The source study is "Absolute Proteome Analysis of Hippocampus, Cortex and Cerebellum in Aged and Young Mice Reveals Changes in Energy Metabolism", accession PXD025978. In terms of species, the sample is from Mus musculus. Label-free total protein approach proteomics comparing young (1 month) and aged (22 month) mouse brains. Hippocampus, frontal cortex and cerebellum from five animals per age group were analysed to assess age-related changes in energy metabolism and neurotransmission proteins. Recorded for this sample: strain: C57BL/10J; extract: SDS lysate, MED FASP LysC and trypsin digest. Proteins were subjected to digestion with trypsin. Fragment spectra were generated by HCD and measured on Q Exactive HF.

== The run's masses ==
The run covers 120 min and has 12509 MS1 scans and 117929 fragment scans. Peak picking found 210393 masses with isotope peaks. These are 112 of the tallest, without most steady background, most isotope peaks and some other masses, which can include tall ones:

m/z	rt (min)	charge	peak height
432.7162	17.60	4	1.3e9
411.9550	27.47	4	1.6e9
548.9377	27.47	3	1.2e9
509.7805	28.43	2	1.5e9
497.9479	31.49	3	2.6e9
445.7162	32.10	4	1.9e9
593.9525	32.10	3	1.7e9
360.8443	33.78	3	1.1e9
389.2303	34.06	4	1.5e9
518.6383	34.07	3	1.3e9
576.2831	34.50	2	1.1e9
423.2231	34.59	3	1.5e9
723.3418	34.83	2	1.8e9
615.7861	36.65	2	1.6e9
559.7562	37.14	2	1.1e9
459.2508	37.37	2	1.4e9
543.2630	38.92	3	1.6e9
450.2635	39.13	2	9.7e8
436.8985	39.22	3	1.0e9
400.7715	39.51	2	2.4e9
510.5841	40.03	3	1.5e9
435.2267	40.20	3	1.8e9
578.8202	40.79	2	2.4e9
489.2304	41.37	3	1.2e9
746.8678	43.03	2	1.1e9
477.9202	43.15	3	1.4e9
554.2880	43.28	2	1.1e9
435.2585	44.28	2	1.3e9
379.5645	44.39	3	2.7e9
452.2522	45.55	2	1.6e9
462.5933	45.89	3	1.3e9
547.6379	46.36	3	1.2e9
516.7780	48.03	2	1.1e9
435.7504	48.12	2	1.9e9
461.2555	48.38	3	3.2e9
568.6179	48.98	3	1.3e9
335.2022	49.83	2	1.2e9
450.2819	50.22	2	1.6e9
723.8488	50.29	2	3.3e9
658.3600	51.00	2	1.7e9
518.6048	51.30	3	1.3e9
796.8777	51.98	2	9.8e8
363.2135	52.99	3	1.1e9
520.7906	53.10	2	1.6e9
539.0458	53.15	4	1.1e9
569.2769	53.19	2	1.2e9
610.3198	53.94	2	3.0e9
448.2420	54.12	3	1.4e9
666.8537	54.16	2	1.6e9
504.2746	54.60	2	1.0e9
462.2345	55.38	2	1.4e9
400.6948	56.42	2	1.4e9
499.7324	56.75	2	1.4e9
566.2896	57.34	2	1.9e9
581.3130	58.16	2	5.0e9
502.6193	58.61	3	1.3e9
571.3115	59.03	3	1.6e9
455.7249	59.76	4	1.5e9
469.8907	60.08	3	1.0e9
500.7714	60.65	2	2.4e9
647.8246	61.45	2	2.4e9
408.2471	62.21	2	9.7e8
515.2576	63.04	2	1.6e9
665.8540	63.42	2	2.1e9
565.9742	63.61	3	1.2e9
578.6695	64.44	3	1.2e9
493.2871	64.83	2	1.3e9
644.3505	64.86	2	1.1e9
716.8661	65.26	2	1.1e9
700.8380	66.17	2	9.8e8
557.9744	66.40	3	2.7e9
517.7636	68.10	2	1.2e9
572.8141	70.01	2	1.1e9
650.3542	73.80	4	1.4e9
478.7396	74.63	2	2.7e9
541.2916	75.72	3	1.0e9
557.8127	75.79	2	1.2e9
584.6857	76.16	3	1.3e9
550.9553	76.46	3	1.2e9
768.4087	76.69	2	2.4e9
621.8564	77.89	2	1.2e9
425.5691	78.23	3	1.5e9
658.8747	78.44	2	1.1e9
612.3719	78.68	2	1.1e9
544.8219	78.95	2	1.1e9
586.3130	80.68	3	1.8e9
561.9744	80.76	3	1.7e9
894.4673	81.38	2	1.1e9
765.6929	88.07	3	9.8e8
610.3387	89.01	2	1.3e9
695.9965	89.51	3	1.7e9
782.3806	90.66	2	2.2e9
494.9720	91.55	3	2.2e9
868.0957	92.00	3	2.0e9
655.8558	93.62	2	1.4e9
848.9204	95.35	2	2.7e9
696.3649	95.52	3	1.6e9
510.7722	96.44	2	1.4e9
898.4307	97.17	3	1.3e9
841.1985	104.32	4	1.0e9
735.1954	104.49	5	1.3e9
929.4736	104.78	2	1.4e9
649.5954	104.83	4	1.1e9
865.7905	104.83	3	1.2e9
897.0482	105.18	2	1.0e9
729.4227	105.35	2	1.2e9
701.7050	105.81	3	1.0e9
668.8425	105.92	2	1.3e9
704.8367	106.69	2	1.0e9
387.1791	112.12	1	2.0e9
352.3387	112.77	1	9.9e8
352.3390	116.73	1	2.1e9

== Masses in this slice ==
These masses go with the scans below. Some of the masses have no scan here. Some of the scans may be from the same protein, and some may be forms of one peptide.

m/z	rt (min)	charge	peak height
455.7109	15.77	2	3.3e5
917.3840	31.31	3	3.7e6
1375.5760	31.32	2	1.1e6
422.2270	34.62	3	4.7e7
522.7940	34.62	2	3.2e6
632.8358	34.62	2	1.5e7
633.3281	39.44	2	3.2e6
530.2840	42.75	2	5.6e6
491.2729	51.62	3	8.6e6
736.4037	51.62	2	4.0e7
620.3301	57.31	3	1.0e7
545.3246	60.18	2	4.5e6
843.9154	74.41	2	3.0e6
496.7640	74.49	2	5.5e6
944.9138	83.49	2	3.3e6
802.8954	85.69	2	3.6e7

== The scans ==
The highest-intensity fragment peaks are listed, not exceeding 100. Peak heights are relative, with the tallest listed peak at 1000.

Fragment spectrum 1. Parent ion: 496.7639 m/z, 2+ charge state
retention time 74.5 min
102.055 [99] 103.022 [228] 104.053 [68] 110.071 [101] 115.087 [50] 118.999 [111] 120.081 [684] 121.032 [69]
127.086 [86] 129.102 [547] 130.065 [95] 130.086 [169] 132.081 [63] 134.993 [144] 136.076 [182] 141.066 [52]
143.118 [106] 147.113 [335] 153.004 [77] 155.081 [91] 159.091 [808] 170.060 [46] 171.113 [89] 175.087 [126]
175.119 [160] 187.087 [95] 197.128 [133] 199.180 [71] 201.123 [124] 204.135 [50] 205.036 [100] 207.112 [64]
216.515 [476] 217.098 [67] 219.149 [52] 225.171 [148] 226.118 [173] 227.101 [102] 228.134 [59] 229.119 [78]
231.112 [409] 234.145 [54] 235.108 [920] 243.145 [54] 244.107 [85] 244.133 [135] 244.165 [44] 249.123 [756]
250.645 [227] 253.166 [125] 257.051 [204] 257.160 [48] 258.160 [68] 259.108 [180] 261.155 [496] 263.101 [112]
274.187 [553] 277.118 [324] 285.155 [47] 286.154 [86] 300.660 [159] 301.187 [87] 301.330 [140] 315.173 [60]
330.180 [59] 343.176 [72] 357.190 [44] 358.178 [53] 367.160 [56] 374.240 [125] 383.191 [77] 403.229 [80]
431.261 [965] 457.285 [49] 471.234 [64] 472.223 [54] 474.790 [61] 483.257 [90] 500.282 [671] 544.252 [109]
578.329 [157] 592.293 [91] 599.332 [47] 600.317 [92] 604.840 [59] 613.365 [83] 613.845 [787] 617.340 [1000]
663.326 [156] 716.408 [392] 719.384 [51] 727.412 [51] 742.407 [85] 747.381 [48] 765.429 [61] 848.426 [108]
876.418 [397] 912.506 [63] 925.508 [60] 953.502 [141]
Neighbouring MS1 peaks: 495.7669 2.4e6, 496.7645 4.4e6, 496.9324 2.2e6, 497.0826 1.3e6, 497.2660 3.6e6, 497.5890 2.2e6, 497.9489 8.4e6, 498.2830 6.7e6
Assignments: 102.055 (a(1)); 120.081 (F immonium); 129.102 (y(1)-H2O); 130.086 (y(1)-NH3); 147.113 (y(1)); 159.091 (W immonium); 243.145 (y(2)-H2O); 249.123 (a(2)); 259.108 (b(2)-H2O); 261.155 (y(2)); 277.118 (b(2)); 285.155 (GLN internal); 300.660 (y(5)-NH3²⁺); 343.176 (VWG internal); 357.190 (WGL internal); 358.178 (b(3)-H2O); 374.240 (y(3)); 431.261 (y(4)); 471.234 (WGLN internal); 544.252 (b(4)-H2O); 600.317 (y(5)-NH3); 617.340 (y(5)); 716.408 (y(6))
Candidate: EFVWGLNK, 99%

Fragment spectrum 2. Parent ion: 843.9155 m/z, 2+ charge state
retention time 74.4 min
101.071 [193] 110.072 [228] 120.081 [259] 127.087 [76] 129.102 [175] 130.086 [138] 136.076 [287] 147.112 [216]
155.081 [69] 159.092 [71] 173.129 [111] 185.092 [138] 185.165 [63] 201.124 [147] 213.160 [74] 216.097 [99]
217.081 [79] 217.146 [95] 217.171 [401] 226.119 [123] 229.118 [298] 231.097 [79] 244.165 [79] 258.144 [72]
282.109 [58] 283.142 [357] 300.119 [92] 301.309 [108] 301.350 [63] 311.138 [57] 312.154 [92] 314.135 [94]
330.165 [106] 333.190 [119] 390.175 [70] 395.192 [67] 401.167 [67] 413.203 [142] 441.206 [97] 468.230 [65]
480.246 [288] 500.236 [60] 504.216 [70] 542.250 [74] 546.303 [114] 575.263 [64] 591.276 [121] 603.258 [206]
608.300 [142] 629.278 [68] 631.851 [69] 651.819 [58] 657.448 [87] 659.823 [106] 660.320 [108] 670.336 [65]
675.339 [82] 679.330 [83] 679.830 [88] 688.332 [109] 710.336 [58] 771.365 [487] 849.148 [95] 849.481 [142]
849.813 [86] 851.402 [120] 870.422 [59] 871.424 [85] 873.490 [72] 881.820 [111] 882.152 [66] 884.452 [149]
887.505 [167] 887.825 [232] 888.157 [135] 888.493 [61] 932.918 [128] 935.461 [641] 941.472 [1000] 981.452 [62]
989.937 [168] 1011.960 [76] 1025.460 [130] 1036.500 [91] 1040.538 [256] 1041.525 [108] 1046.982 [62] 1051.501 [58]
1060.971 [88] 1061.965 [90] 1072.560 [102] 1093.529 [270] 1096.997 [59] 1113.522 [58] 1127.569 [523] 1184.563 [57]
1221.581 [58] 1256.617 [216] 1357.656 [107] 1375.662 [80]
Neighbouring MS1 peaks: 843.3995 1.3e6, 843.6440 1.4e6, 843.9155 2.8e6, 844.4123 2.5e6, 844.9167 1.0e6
Assignments: 101.071 (Q immonium); 120.081 (F immonium); 129.102 (y(1)-H2O); 130.086 (y(1)-NH3); 136.076 (Y immonium); 147.112 (y(1)); 201.124 (a(2)); 229.118 (b(2)); 258.144 (y(2)-H2O); 312.154 (b(3)-H2O); 330.165 (b(3)); 413.203 (b(4)-H2O); 480.246 (y(4)); 542.250 (b(5)-H2O); 591.276 (y(5)-NH3); 608.300 (y(5)); 629.278 (b(6)-H2O); 670.336 (y(12)-H2O²⁺); 679.330 (y(12)²⁺); 679.830 (y(12)²⁺ 13C); 771.365 (y(6)); 884.452 (y(7)); 941.472 (y(8)); 1040.538 (y(9)); 1127.569 (y(10)); 1256.617 (y(11)); 1357.656 (y(12))
Candidate: LDTTESVGIYQGFEK, 99%

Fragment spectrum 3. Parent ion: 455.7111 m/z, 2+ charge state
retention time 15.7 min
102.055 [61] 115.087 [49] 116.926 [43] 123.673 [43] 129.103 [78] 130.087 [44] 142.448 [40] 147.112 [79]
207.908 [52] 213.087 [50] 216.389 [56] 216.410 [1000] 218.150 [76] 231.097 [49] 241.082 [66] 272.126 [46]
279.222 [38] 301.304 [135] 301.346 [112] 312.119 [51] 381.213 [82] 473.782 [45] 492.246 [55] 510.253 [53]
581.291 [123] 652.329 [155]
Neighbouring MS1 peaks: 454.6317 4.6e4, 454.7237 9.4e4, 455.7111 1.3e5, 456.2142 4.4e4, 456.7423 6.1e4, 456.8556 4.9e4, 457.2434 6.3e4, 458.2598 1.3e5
Assignments: 102.055 (a(1)); 129.103 (y(1)-H2O); 130.087 (y(1)-NH3); 147.112 (y(1)); 218.150 (y(2)); 231.097 (a(2)); 241.082 (b(2)-H2O); 272.126 (EAA internal); 312.119 (b(3)-H2O); 381.213 (y(3)); 492.246 (y(4)-H2O); 510.253 (y(4)); 581.291 (y(5)); 652.329 (y(6))
Candidate: EEAAEYAK, 99%

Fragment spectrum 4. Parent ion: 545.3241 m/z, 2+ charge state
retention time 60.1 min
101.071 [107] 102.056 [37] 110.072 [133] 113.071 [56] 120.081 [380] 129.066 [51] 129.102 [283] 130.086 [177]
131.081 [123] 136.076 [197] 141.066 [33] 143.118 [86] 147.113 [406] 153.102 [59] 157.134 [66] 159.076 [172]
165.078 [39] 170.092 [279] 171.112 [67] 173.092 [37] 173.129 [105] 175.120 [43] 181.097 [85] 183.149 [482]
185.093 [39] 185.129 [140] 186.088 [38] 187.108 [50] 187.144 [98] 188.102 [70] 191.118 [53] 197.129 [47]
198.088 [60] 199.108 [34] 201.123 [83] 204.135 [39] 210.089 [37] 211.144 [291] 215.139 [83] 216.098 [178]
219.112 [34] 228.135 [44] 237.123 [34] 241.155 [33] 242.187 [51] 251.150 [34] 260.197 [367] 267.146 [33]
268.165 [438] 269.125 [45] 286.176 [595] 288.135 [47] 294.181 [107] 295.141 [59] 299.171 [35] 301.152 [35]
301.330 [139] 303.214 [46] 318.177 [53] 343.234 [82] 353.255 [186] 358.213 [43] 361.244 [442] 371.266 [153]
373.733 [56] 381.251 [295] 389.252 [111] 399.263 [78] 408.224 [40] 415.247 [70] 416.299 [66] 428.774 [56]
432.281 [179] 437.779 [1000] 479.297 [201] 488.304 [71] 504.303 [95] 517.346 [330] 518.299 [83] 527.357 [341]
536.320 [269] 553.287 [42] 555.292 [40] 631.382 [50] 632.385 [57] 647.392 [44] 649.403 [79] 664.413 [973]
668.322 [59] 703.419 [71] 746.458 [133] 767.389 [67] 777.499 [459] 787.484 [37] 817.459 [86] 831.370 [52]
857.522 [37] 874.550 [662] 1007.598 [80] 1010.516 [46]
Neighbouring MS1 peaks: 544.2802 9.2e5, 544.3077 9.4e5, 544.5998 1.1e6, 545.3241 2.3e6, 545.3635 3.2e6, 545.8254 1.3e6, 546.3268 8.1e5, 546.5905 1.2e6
Assignments: none made
Candidate: unknown

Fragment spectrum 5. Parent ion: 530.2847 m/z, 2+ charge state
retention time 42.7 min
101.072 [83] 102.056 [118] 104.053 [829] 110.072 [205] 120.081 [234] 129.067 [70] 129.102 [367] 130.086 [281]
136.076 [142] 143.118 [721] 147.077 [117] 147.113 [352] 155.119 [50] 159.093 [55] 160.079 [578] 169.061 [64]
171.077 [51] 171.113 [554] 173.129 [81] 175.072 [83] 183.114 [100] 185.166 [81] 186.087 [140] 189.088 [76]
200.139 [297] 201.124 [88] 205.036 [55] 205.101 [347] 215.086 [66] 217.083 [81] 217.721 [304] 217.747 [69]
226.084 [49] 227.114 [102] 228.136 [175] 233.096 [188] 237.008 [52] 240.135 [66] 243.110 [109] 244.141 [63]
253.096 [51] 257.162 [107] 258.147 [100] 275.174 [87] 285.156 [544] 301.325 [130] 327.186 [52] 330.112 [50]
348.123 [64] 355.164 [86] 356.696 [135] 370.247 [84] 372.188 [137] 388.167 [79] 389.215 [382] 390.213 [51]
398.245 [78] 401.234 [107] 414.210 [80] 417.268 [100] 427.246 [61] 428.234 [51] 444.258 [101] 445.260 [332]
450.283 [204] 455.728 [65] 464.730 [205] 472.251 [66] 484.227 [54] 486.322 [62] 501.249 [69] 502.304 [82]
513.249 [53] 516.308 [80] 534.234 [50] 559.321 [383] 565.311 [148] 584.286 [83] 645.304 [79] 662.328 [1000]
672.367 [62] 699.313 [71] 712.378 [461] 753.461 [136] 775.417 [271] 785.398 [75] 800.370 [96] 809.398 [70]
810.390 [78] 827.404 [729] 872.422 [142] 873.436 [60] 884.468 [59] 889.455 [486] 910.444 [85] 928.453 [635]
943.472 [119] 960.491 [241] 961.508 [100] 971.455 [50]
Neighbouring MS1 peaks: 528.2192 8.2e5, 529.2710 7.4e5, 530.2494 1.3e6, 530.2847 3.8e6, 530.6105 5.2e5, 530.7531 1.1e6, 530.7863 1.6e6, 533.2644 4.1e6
Assignments: 101.072 (Q immonium); 129.102 (y(1)-H2O); 130.086 (y(1)-NH3); 143.118 (a(2)); 147.113 (y(1)); 171.113 (b(2)); 257.162 (a(3)); 258.147 (y(2)-NH3); 275.174 (y(2)); 285.156 (b(3)); 372.188 (y(3)-NH3); 388.167 (NLCG internal); 389.215 (y(3)); 484.227 (b(5)-NH3); 501.249 (b(5)); 502.304 (y(4)); 559.321 (y(5)); 645.304 (y(6)-NH3); 662.328 (y(6)); 775.417 (y(7)); 785.398 (b(8)); 872.422 (y(8)-NH3); 889.455 (y(8)); 943.472 (y(9)-NH3); 960.491 (y(9))
Candidate: VANLCGINQK, 99%
Likely also present: MTDFDRFK, charge 2, m/z 530.25; its peaks: 233.096 (b(2)); 348.123 (b(3)); 450.283 (y(3)); 565.311 (y(4)); 712.378 (y(5)); 827.404 (y(6)); 928.453 (y(7))

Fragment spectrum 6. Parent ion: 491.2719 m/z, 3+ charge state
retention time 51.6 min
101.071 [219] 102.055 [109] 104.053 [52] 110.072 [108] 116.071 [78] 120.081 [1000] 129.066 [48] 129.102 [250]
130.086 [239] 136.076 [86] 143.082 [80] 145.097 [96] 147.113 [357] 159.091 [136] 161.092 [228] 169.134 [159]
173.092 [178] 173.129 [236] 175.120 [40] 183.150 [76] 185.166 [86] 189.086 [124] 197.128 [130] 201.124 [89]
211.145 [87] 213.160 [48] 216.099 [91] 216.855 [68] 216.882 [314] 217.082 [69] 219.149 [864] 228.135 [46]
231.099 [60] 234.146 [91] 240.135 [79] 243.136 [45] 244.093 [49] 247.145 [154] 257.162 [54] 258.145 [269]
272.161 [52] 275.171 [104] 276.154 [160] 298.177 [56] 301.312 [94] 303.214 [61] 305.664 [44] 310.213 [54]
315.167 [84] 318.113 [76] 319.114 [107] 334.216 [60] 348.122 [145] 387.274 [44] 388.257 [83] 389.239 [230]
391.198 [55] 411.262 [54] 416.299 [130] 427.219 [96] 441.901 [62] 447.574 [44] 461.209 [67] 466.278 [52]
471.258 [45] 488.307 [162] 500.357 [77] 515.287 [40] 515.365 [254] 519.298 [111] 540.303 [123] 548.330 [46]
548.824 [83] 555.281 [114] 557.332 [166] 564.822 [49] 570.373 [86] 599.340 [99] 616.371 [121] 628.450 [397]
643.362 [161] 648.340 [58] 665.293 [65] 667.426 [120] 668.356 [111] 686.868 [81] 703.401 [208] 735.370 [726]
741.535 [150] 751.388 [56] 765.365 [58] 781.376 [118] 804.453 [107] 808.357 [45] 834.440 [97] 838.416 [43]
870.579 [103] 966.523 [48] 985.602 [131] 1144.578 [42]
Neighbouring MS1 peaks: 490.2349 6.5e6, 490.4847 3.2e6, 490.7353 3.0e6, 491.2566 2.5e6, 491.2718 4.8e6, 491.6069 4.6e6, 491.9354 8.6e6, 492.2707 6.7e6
Assignments: 101.071 (Q immonium); 102.055 (E immonium); 129.102 (y(1)-H2O); 130.086 (y(1)-NH3); 147.113 (y(1)); 183.150 (a(2)); 211.145 (b(2)); 258.145 (y(2)-H2O); 276.154 (y(2)); 310.213 (b(3)); 389.239 (y(3)); 411.262 (b(4)); 488.307 (y(4)); 540.303 (b(5)); 599.340 (y(5)-NH3); 616.371 (y(5)); 668.356 (b(6)); 703.401 (y(6)); 751.388 (b(7)-H2O); 804.453 (y(7)); 838.416 (b(8)-H2O); 1144.578 (y(10)-H2O)
Candidate: IPVTEQTSQVIEK, 99%
Likely also present: FVSEMLQK, charge 2, m/z 491.25; its peaks: 247.145 (b(2)); 275.171 (y(2)); 388.257 (y(3)); 519.298 (y(4)); 648.340 (y(5)); 735.370 (y(6)); 834.440 (y(7))

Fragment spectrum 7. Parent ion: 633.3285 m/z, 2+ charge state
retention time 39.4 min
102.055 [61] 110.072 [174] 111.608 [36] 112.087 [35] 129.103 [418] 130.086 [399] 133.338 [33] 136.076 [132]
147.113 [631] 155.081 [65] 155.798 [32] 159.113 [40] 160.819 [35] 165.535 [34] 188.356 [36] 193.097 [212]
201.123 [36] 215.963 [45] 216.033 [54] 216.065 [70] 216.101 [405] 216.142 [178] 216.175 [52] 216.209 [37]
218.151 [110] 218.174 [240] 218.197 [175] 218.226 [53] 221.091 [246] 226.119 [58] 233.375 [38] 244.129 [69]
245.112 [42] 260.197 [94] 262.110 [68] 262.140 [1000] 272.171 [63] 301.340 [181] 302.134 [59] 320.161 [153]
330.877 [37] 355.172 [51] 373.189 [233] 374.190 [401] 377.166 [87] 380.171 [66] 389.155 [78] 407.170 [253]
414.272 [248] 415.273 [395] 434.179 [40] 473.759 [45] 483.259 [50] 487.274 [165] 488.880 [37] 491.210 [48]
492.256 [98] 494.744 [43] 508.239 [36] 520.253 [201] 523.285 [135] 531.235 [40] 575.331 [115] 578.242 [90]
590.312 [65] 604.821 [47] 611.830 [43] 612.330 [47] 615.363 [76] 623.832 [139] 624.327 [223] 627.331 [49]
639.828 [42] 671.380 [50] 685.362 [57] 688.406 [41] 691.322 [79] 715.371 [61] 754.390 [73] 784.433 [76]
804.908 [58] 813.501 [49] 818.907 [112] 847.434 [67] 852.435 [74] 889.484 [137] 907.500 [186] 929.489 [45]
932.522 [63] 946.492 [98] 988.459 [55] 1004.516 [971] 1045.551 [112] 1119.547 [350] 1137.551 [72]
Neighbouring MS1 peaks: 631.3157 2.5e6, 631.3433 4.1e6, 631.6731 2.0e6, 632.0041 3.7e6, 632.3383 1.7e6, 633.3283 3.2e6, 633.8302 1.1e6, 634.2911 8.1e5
Assignments: 112.087 (R-NH3 immonium); 129.103 (y(1)-H2O); 130.086 (y(1)-NH3); 136.076 (Y immonium); 147.113 (y(1)); 193.097 (a(2)); 201.123 (IS internal); 221.091 (b(2)); 244.129 (y(2)-H2O); 245.112 (y(2)-NH3); 262.140 (y(2)); 320.161 (b(3)); 377.166 (y(3)); 473.759 (y(9)²⁺); 491.210 (y(5)); 523.285 (y(10)²⁺); 575.331 (b(5)); 578.242 (y(6)); 604.821 (y(11)²⁺); 624.327 (parent-H2O²⁺); 671.380 (b(6)-NH3); 688.406 (b(6)); 691.322 (y(7)); 847.434 (y(8)); 889.484 (b(9)); 946.492 (y(9)); 1004.516 (b(10)); 1045.551 (y(10)); 1119.547 (b(11))
Candidate: GYVVRISGGN(deam)DK, 99%

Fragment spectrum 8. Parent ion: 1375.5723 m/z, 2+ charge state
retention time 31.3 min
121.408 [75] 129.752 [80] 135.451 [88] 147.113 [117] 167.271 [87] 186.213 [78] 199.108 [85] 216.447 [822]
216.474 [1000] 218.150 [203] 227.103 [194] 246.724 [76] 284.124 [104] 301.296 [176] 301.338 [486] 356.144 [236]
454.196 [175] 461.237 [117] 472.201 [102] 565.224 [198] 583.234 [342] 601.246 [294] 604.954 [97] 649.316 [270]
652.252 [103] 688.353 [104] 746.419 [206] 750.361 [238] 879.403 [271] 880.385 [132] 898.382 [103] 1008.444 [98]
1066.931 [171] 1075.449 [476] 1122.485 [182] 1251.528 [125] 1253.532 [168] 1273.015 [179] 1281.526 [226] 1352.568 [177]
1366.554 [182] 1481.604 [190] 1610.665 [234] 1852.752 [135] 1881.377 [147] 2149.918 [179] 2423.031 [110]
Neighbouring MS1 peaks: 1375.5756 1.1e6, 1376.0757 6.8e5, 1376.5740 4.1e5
Assignments: 147.113 (y(1)); 199.108 (PE-CO internal); 218.150 (y(2)); 227.103 (PE internal); 284.124 (GPE internal); 356.144 (PEE internal); 454.196 (b(5)-H2O); 461.237 (y(4)); 472.201 (b(5)); 583.234 (b(6)-H2O); 601.246 (b(6)); 649.316 (y(6)); 750.361 (y(7)); 879.403 (y(8)); 898.382 (b(9)); 1008.444 (y(9)); 1066.931 (y(19)-NH3²⁺); 1075.449 (y(19)²⁺); 1122.485 (y(10)); 1251.528 (y(11)); 1273.015 (y(23)-NH3²⁺); 1281.526 (y(23)²⁺); 1352.568 (y(12)); 1366.554 (parent-H2O²⁺); 1481.604 (y(13)); 1610.665 (y(14)); 1852.752 (y(16)); 2149.918 (y(19))
Candidate: TSGPEEPAENQEETENEETSTNEAK, 99%

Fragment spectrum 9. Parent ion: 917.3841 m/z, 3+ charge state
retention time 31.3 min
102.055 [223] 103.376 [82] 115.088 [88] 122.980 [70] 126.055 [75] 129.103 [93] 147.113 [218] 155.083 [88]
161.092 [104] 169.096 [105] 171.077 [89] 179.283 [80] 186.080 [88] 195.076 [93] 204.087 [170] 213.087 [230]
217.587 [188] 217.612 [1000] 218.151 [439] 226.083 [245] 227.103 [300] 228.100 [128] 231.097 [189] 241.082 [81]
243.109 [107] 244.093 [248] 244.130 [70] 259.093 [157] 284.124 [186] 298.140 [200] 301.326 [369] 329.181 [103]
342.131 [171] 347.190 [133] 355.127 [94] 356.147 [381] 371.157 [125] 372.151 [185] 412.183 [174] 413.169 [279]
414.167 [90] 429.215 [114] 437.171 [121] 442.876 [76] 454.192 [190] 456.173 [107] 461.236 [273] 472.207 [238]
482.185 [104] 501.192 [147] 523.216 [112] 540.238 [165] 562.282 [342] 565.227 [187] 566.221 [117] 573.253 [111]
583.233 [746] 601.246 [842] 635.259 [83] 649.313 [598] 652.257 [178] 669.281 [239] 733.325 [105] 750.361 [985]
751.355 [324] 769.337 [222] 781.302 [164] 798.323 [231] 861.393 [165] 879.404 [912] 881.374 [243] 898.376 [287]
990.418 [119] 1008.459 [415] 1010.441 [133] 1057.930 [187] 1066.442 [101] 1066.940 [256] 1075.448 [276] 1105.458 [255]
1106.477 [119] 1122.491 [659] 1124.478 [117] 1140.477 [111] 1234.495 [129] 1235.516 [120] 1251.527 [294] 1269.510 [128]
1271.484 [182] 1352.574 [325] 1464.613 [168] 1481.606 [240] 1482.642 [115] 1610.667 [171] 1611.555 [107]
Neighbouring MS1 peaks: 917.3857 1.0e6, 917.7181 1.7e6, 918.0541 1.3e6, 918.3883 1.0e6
Same neutral mass as scan 8, at another charge and at about the same time. Shared peaks include scan 8's y(8), y(9), y(10), y(11), y(12), y(13), y(14) and y(19)²⁺.
Assignments: 102.055 (E immonium); 129.103 (y(1)-H2O); 147.113 (y(1)); 155.083 (GP internal); 161.092 (a(2)); 169.096 (PA internal); 171.077 (b(2)-H2O); 213.087 (ET-H2O internal); 218.151 (y(2)); 226.083 (EN-H2O internal); 227.103 (PE internal); 228.100 (b(3)-H2O); 231.097 (ET internal); 241.082 (EE-H2O internal); 243.109 (NQ internal); 244.093 (EN internal); 259.093 (EE internal); 284.124 (GPE internal); 298.140 (EPA internal); 329.181 (y(3)-H2O); 347.190 (y(3)); 356.147 (PEE internal); 371.157 (SGPE internal); 372.151 (ENQ internal); 412.183 (PAEN internal); 413.169 (GPEE internal); 454.192 (b(5)-H2O); 461.236 (y(4)); 472.207 (b(5)); 501.192 (ENQE internal); 540.238 (PAENQ internal); 562.282 (y(5)); 573.253 (a(6)); 583.233 (b(6)-H2O); 601.246 (b(6)); 649.313 (y(6)); 669.281 (PAENQE internal); 733.325 (y(7)-NH3); 750.361 (y(7)); 769.337 (b(8)); 861.393 (y(8)-H2O); 879.404 (y(8)); 898.376 (b(9)); 1008.459 (y(9)); 1066.442 (y(19)-H2O²⁺); 1066.940 (y(19)-NH3²⁺); 1075.448 (y(19)²⁺); 1105.458 (y(10)-NH3); 1122.491 (y(10)); 1140.477 (b(11)); 1234.495 (y(11)-NH3); 1251.527 (y(11)); 1269.510 (b(12)); 1352.574 (y(12)); 1464.613 (y(13)-NH3); 1481.606 (y(13)); 1610.667 (y(14))
Candidate: TSGPEEPAENQEETENEETSTNEAK, 99%

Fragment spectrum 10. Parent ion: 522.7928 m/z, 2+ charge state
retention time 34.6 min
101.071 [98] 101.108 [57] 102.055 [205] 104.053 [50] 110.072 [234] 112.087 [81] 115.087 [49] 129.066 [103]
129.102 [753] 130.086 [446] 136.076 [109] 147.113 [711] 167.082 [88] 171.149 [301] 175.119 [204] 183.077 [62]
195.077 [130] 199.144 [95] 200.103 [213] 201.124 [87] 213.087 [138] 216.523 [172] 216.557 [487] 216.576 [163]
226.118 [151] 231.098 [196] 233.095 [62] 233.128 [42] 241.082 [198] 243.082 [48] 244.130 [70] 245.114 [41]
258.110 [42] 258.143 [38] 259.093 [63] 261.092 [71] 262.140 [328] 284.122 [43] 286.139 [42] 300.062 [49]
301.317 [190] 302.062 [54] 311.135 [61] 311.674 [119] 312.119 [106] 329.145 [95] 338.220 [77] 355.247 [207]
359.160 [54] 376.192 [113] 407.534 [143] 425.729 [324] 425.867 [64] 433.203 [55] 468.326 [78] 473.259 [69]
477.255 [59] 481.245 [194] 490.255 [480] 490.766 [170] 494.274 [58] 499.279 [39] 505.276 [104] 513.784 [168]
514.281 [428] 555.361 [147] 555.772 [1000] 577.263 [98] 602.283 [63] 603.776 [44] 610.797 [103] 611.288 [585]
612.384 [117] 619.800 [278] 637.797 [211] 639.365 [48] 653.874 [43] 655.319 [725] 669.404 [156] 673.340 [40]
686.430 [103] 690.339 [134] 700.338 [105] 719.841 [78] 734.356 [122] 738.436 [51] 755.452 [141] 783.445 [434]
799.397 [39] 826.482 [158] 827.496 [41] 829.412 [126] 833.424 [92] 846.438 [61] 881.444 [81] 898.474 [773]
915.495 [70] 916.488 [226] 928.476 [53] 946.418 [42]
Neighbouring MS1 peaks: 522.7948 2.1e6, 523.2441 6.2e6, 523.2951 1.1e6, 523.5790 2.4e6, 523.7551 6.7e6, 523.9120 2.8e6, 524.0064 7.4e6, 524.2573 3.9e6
Against scan 7, the neutral mass is about 221.07 Da lighter. Recurring here: that scan's y(1) and y(2). Shifted by that mass: that scan's b(10) to 783.445 (b(8) here), b(11) to 898.474 (b(9) here).
Assignments: 101.108 (K immonium); 112.087 (R-NH3 immonium); 129.102 (y(1)-H2O); 130.086 (y(1)-NH3); 147.113 (y(1)); 171.149 (a(2)); 199.144 (b(2)); 244.130 (y(2)-H2O); 245.114 (y(2)-NH3); 258.143 (ISG internal); 262.140 (y(2)); 338.220 (b(3)-NH3); 355.247 (b(3)); 359.160 (y(3)-NH3); 433.203 (y(4)); 468.326 (b(4)); 473.259 (y(9)²⁺); 513.784 (parent-H2O²⁺); 514.281 (parent-NH3²⁺); 555.361 (b(5)); 577.263 (y(6)); 612.384 (b(6)); 669.404 (b(7)); 690.339 (y(7)); 755.452 (a(8)); 783.445 (b(8)); 829.412 (y(8)-NH3); 846.438 (y(8)); 881.444 (b(9)-NH3); 898.474 (b(9)); 928.476 (y(9)-NH3)
Candidate: VVRISGGNDK, 99%

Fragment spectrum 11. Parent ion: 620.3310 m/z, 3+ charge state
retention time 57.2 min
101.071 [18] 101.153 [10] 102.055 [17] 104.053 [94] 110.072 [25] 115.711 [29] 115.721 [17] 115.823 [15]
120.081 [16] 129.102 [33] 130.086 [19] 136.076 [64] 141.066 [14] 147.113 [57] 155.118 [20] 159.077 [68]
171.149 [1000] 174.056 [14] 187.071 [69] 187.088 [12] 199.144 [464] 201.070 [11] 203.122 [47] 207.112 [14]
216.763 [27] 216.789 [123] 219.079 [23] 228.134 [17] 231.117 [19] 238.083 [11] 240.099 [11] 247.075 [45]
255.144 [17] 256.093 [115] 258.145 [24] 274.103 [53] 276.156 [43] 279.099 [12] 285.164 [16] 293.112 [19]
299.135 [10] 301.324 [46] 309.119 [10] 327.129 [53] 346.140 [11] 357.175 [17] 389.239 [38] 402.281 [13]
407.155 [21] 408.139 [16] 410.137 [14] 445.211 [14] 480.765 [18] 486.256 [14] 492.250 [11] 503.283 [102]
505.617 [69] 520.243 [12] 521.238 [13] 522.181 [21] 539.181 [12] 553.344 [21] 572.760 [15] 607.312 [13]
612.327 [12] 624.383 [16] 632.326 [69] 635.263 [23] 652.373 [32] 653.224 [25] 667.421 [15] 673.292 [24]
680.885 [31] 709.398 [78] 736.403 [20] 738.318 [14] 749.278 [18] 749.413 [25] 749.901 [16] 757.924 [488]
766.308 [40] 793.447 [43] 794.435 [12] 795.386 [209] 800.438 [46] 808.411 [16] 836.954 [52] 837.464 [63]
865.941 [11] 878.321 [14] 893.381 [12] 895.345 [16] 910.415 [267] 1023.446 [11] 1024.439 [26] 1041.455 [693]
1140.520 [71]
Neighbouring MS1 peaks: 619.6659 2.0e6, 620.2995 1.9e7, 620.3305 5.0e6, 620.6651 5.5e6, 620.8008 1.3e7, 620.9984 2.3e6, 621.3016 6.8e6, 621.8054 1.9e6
Assignments: 102.055 (E immonium); 159.077 (a(2)); 187.071 (b(2)); 255.144 (y(2)-NH3); 256.093 (b(3)-H2O); 274.103 (b(3)); 327.129 (b(4)-H2O); 553.344 (y(5)); 624.383 (y(6)); 652.373 (y(12)²⁺); 680.885 (y(13)²⁺); 709.398 (y(14)²⁺); 749.413 (y(15)-NH3²⁺); 757.924 (y(15)²⁺); 793.447 (y(16)²⁺); 836.954 (y(17)²⁺)
Candidate: DASAPGGPPERTVAPALPR, 90%
Likely also present: VVMDYENLEK, charge 2, m/z 620.30; its peaks: 147.113 (y(1)); 199.144 (b(2)); 276.156 (y(2)); 389.239 (y(3)); 445.211 (b(4)); 503.283 (y(4)); 632.326 (y(5)); 795.386 (y(6)); 910.415 (y(7)); 1041.455 (y(8)); 1140.520 (y(9))

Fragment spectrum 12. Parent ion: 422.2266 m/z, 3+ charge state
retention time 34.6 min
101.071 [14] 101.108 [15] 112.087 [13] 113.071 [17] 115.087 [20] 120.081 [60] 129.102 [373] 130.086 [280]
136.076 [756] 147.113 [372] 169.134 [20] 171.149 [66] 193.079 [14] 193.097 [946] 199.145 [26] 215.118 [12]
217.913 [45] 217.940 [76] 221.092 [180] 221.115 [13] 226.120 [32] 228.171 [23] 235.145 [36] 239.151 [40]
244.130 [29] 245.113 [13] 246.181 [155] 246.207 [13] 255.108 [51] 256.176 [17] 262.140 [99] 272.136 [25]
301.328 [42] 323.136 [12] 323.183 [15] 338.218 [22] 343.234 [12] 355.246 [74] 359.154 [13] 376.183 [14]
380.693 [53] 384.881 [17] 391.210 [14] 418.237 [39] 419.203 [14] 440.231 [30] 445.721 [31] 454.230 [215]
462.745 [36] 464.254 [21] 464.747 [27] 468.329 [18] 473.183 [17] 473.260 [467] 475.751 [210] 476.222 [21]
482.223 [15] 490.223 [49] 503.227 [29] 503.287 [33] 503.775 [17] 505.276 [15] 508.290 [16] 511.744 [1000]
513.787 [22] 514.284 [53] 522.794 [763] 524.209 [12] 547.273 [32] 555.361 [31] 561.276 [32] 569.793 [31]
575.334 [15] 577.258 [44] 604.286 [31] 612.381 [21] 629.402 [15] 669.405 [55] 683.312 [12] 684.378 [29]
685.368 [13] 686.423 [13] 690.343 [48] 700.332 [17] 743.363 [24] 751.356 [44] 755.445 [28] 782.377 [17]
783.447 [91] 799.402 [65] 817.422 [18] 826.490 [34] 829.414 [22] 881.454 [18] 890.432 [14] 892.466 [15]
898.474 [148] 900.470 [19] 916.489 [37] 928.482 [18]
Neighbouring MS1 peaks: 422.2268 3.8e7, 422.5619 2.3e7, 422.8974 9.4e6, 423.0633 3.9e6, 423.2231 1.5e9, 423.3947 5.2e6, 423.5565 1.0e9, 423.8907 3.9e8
Compared with scan 7, this peptide measures about 0.98 Da lighter. Recurring here: that scan's b(2), b(5), y(1) and y(2). Shifted by that mass, divided by the ion's charge: that scan's y(3) to 376.183, y(5) to 490.223, y(6) to 577.258, y(7) to 690.343, y(9)²⁺ to 473.260.
Assignments: 101.108 (K immonium); 112.087 (R-NH3 immonium); 129.102 (y(1)-H2O); 130.086 (y(1)-NH3); 136.076 (Y immonium); 147.113 (y(1)); 171.149 (VV-CO internal); 193.097 (a(2)); 199.145 (VV internal); 221.092 (b(2)); 244.130 (y(2)-H2O); 245.113 (y(2)-NH3); 256.176 (VR internal); 262.140 (y(2)); 355.246 (VVR internal); 359.154 (y(3)-NH3); 376.183 (y(3)); 464.254 (y(9)-H2O²⁺); 464.747 (y(9)-NH3²⁺); 468.329 (VVRI internal); 473.260 (y(9)²⁺); 490.223 (y(5)); 513.787 (y(10)-H2O²⁺); 514.284 (y(10)-NH3²⁺); 522.794 (y(10)²⁺); 575.334 (b(5)); 577.258 (y(6)); 690.343 (y(7)); 829.414 (y(8)-NH3); 928.482 (y(9)-NH3)
Candidate: GYVVRISGGNDK, 99%

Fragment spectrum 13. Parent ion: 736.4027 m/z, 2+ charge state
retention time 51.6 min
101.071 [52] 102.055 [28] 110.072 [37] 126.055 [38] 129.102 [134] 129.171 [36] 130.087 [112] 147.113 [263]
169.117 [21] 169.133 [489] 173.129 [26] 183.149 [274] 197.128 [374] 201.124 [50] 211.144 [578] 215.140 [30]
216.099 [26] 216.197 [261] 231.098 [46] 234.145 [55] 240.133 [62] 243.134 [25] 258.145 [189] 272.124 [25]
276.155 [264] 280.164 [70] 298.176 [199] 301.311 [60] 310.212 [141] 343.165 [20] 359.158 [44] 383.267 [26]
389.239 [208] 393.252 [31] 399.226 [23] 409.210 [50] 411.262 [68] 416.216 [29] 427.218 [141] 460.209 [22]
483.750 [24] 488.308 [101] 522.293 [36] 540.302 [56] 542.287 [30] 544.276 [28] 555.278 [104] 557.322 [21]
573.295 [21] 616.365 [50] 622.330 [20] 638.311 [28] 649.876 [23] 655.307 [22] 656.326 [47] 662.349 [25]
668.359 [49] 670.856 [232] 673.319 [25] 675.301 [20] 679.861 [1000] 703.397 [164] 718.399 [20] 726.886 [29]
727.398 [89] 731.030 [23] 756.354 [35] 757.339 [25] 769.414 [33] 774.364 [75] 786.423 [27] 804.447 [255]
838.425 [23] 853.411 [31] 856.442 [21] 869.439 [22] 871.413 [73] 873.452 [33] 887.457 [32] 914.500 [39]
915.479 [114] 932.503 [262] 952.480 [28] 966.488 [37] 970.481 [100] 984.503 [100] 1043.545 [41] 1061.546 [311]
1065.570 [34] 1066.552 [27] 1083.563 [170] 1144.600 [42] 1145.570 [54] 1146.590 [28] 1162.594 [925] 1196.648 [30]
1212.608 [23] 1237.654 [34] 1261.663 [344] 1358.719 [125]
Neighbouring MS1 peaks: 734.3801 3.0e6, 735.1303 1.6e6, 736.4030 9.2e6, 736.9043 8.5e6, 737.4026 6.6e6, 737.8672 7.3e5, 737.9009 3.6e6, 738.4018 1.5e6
Same neutral mass as scan 6, at another charge and at about the same time. The peaks in common include scan 6's b(6), y(1), y(2), y(3), y(4), y(5), y(6) and y(7).
Assignments: 101.071 (Q immonium); 102.055 (E immonium); 129.102 (y(1)-H2O); 130.087 (y(1)-NH3); 147.113 (y(1)); 169.133 (PV-CO internal); 173.129 (VT-CO internal); 183.149 (a(2)); 197.128 (PV internal); 201.124 (VT internal); 211.144 (b(2)); 215.140 (IE-CO internal); 216.099 (SQ internal); 231.098 (TE internal); 243.134 (IE internal); 258.145 (y(2)-H2O); 276.155 (y(2)); 280.164 (PVT-H2O internal); 298.176 (PVT internal); 310.212 (b(3)); 359.158 (TEQ internal); 383.267 (a(4)); 389.239 (y(3)); 393.252 (b(4)-H2O); 411.262 (b(4)); 416.216 (TSQV internal); 427.218 (PVTE internal); 488.308 (y(4)); 522.293 (b(5)-H2O); 540.302 (b(5)); 555.278 (PVTEQ internal); 616.365 (y(5)); 622.330 (y(11)-H2O²⁺); 656.326 (PVTEQT internal); 668.359 (b(6)); 670.856 (y(12)-H2O²⁺); 679.861 (y(12)²⁺); 703.397 (y(6)); 727.398 (parent-H2O²⁺); 769.414 (b(7)); 804.447 (y(7)); 838.425 (b(8)-H2O); 856.442 (b(8)); 914.500 (y(8)-H2O); 915.479 (y(8)-NH3); 932.503 (y(8)); 966.488 (b(9)-H2O); 984.503 (b(9)); 1043.545 (y(9)-H2O); 1061.546 (y(9)); 1083.563 (b(10)); 1145.570 (y(10)-NH3); 1162.594 (y(10)); 1196.648 (b(11)); 1261.663 (y(11)); 1358.719 (y(12))
Candidate: IPVTEQTSQVIEK, 99%

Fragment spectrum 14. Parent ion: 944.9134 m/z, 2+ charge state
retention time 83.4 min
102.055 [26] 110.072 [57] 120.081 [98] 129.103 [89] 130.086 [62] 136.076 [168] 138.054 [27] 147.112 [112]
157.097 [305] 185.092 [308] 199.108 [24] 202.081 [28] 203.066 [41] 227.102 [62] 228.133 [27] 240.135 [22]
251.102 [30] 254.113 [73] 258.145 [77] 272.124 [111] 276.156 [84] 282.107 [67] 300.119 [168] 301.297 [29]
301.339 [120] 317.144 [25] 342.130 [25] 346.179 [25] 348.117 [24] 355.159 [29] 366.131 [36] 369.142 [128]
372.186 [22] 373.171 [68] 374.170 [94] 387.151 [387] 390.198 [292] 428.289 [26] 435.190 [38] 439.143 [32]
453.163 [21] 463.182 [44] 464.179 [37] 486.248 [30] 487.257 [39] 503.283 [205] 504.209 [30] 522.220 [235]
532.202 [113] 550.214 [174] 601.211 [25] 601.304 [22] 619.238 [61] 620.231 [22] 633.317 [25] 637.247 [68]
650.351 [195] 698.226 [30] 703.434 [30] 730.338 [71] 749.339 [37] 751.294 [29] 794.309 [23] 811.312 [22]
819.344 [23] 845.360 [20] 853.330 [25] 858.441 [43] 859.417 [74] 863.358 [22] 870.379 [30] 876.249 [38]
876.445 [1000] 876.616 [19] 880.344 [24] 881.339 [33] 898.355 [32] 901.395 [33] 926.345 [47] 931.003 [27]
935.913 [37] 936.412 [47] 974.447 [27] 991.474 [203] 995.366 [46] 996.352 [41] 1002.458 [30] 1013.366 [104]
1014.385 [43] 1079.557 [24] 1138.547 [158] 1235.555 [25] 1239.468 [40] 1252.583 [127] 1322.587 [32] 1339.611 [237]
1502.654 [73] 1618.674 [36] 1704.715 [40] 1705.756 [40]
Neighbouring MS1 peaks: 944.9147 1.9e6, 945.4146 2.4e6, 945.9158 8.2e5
Assignments: 102.055 (E immonium); 120.081 (F immonium); 129.103 (y(1)-H2O); 130.086 (y(1)-NH3); 136.076 (Y immonium); 147.112 (y(1)); 157.097 (a(2)); 185.092 (b(2)); 199.108 (PE-CO internal); 202.081 (SN internal); 203.066 (SD internal); 227.102 (PE internal); 228.133 (LN internal); 251.102 (YS internal); 254.113 (b(3)-H2O); 258.145 (y(2)-H2O); 272.124 (b(3)); 276.156 (y(2)); 282.107 (PSD-H2O internal); 300.119 (PSD internal); 342.130 (DPE internal); 348.117 (SDY-H2O internal); 366.131 (SDY internal); 369.142 (b(4)-H2O); 372.186 (y(3)-H2O); 373.171 (y(3)-NH3); 374.170 (PEF internal); 387.151 (b(4)); 390.198 (y(3)); 453.163 (SDYS internal); 463.182 (PSDY internal); 464.179 (SNFD internal); 487.257 (PEFL internal); 503.283 (y(4)); 522.220 (a(5)); 532.202 (b(5)-H2O); 550.214 (b(5)); 619.238 (b(6)-H2O); 633.317 (y(5)-NH3); 637.247 (b(6)); 650.351 (y(5)); 730.338 (PEFLNE internal); 751.294 (b(7)); 858.441 (y(7)-H2O); 859.417 (y(7)-NH3); 876.445 (y(7)); 880.344 (b(8)-H2O); 881.339 (b(8)-NH3); 898.355 (b(8)); 901.395 (y(15)²⁺); 935.913 (parent-H2O²⁺); 936.412 (parent-NH3²⁺); 974.447 (y(8)-NH3); 991.474 (y(8)); 995.366 (b(9)-H2O); 996.352 (b(9)-NH3); 1138.547 (y(9)); 1235.555 (y(10)-NH3); 1239.468 (b(11)); 1252.583 (y(10)); 1322.587 (y(11)-NH3); 1339.611 (y(11))
Candidate: SPSDYSNFDPEFLNEK, 99%

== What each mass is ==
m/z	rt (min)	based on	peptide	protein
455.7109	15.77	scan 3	EEAAEYAK	Rps6
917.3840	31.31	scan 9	TSGPEEPAENQEETENEETSTNEAK	Lnpk
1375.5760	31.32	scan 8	TSGPEEPAENQEETENEETSTNEAK	Lnpk
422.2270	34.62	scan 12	GYVVRISGGNDK	Rps6
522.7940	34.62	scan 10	VVRISGGNDK	Rps6
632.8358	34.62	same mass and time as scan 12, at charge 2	GYVVRISGGNDK	Rps6
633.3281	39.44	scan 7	GYVVRISGGN(deam)DK	Rps6
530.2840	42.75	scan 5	VANLCGINQK	Prkcd (or a close relative)
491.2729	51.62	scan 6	IPVTEQTSQVIEK	Lnpk
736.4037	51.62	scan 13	IPVTEQTSQVIEK	Lnpk
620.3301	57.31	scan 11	DASAPGGPPERTVAPALPR	Lnpk
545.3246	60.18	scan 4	not assigned	-
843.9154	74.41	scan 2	LDTTESVGIYQGFEK	Prkcd
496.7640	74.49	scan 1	EFVWGLNK	Prkcd (or a close relative)
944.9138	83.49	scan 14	SPSDYSNFDPEFLNEK	Prkcd
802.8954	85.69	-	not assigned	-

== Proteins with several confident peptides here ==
- Scans 1, 2, 5 and 14: 4 peptides of Protein kinase C delta type (Prkcd, P28867). These scans cover residues 177-184, 276-285, 302-316 and 624-639 of its 674 residues. 2 of the peptides could also come from a close relative.
- Scans 3, 7, 10 and 12: 3 peptides of Small ribosomal subunit protein eS6 (Rps6, P62754). These scans cover residues 47-58 and 204-211 of its 249 residues.
- Scans 6, 8, 9, 11 and 13: 3 peptides of Endoplasmic reticulum junction formation protein lunapark (Lnpk, Q7TQ95). These scans cover residues 200-218 and 366-403 of its 425 residues.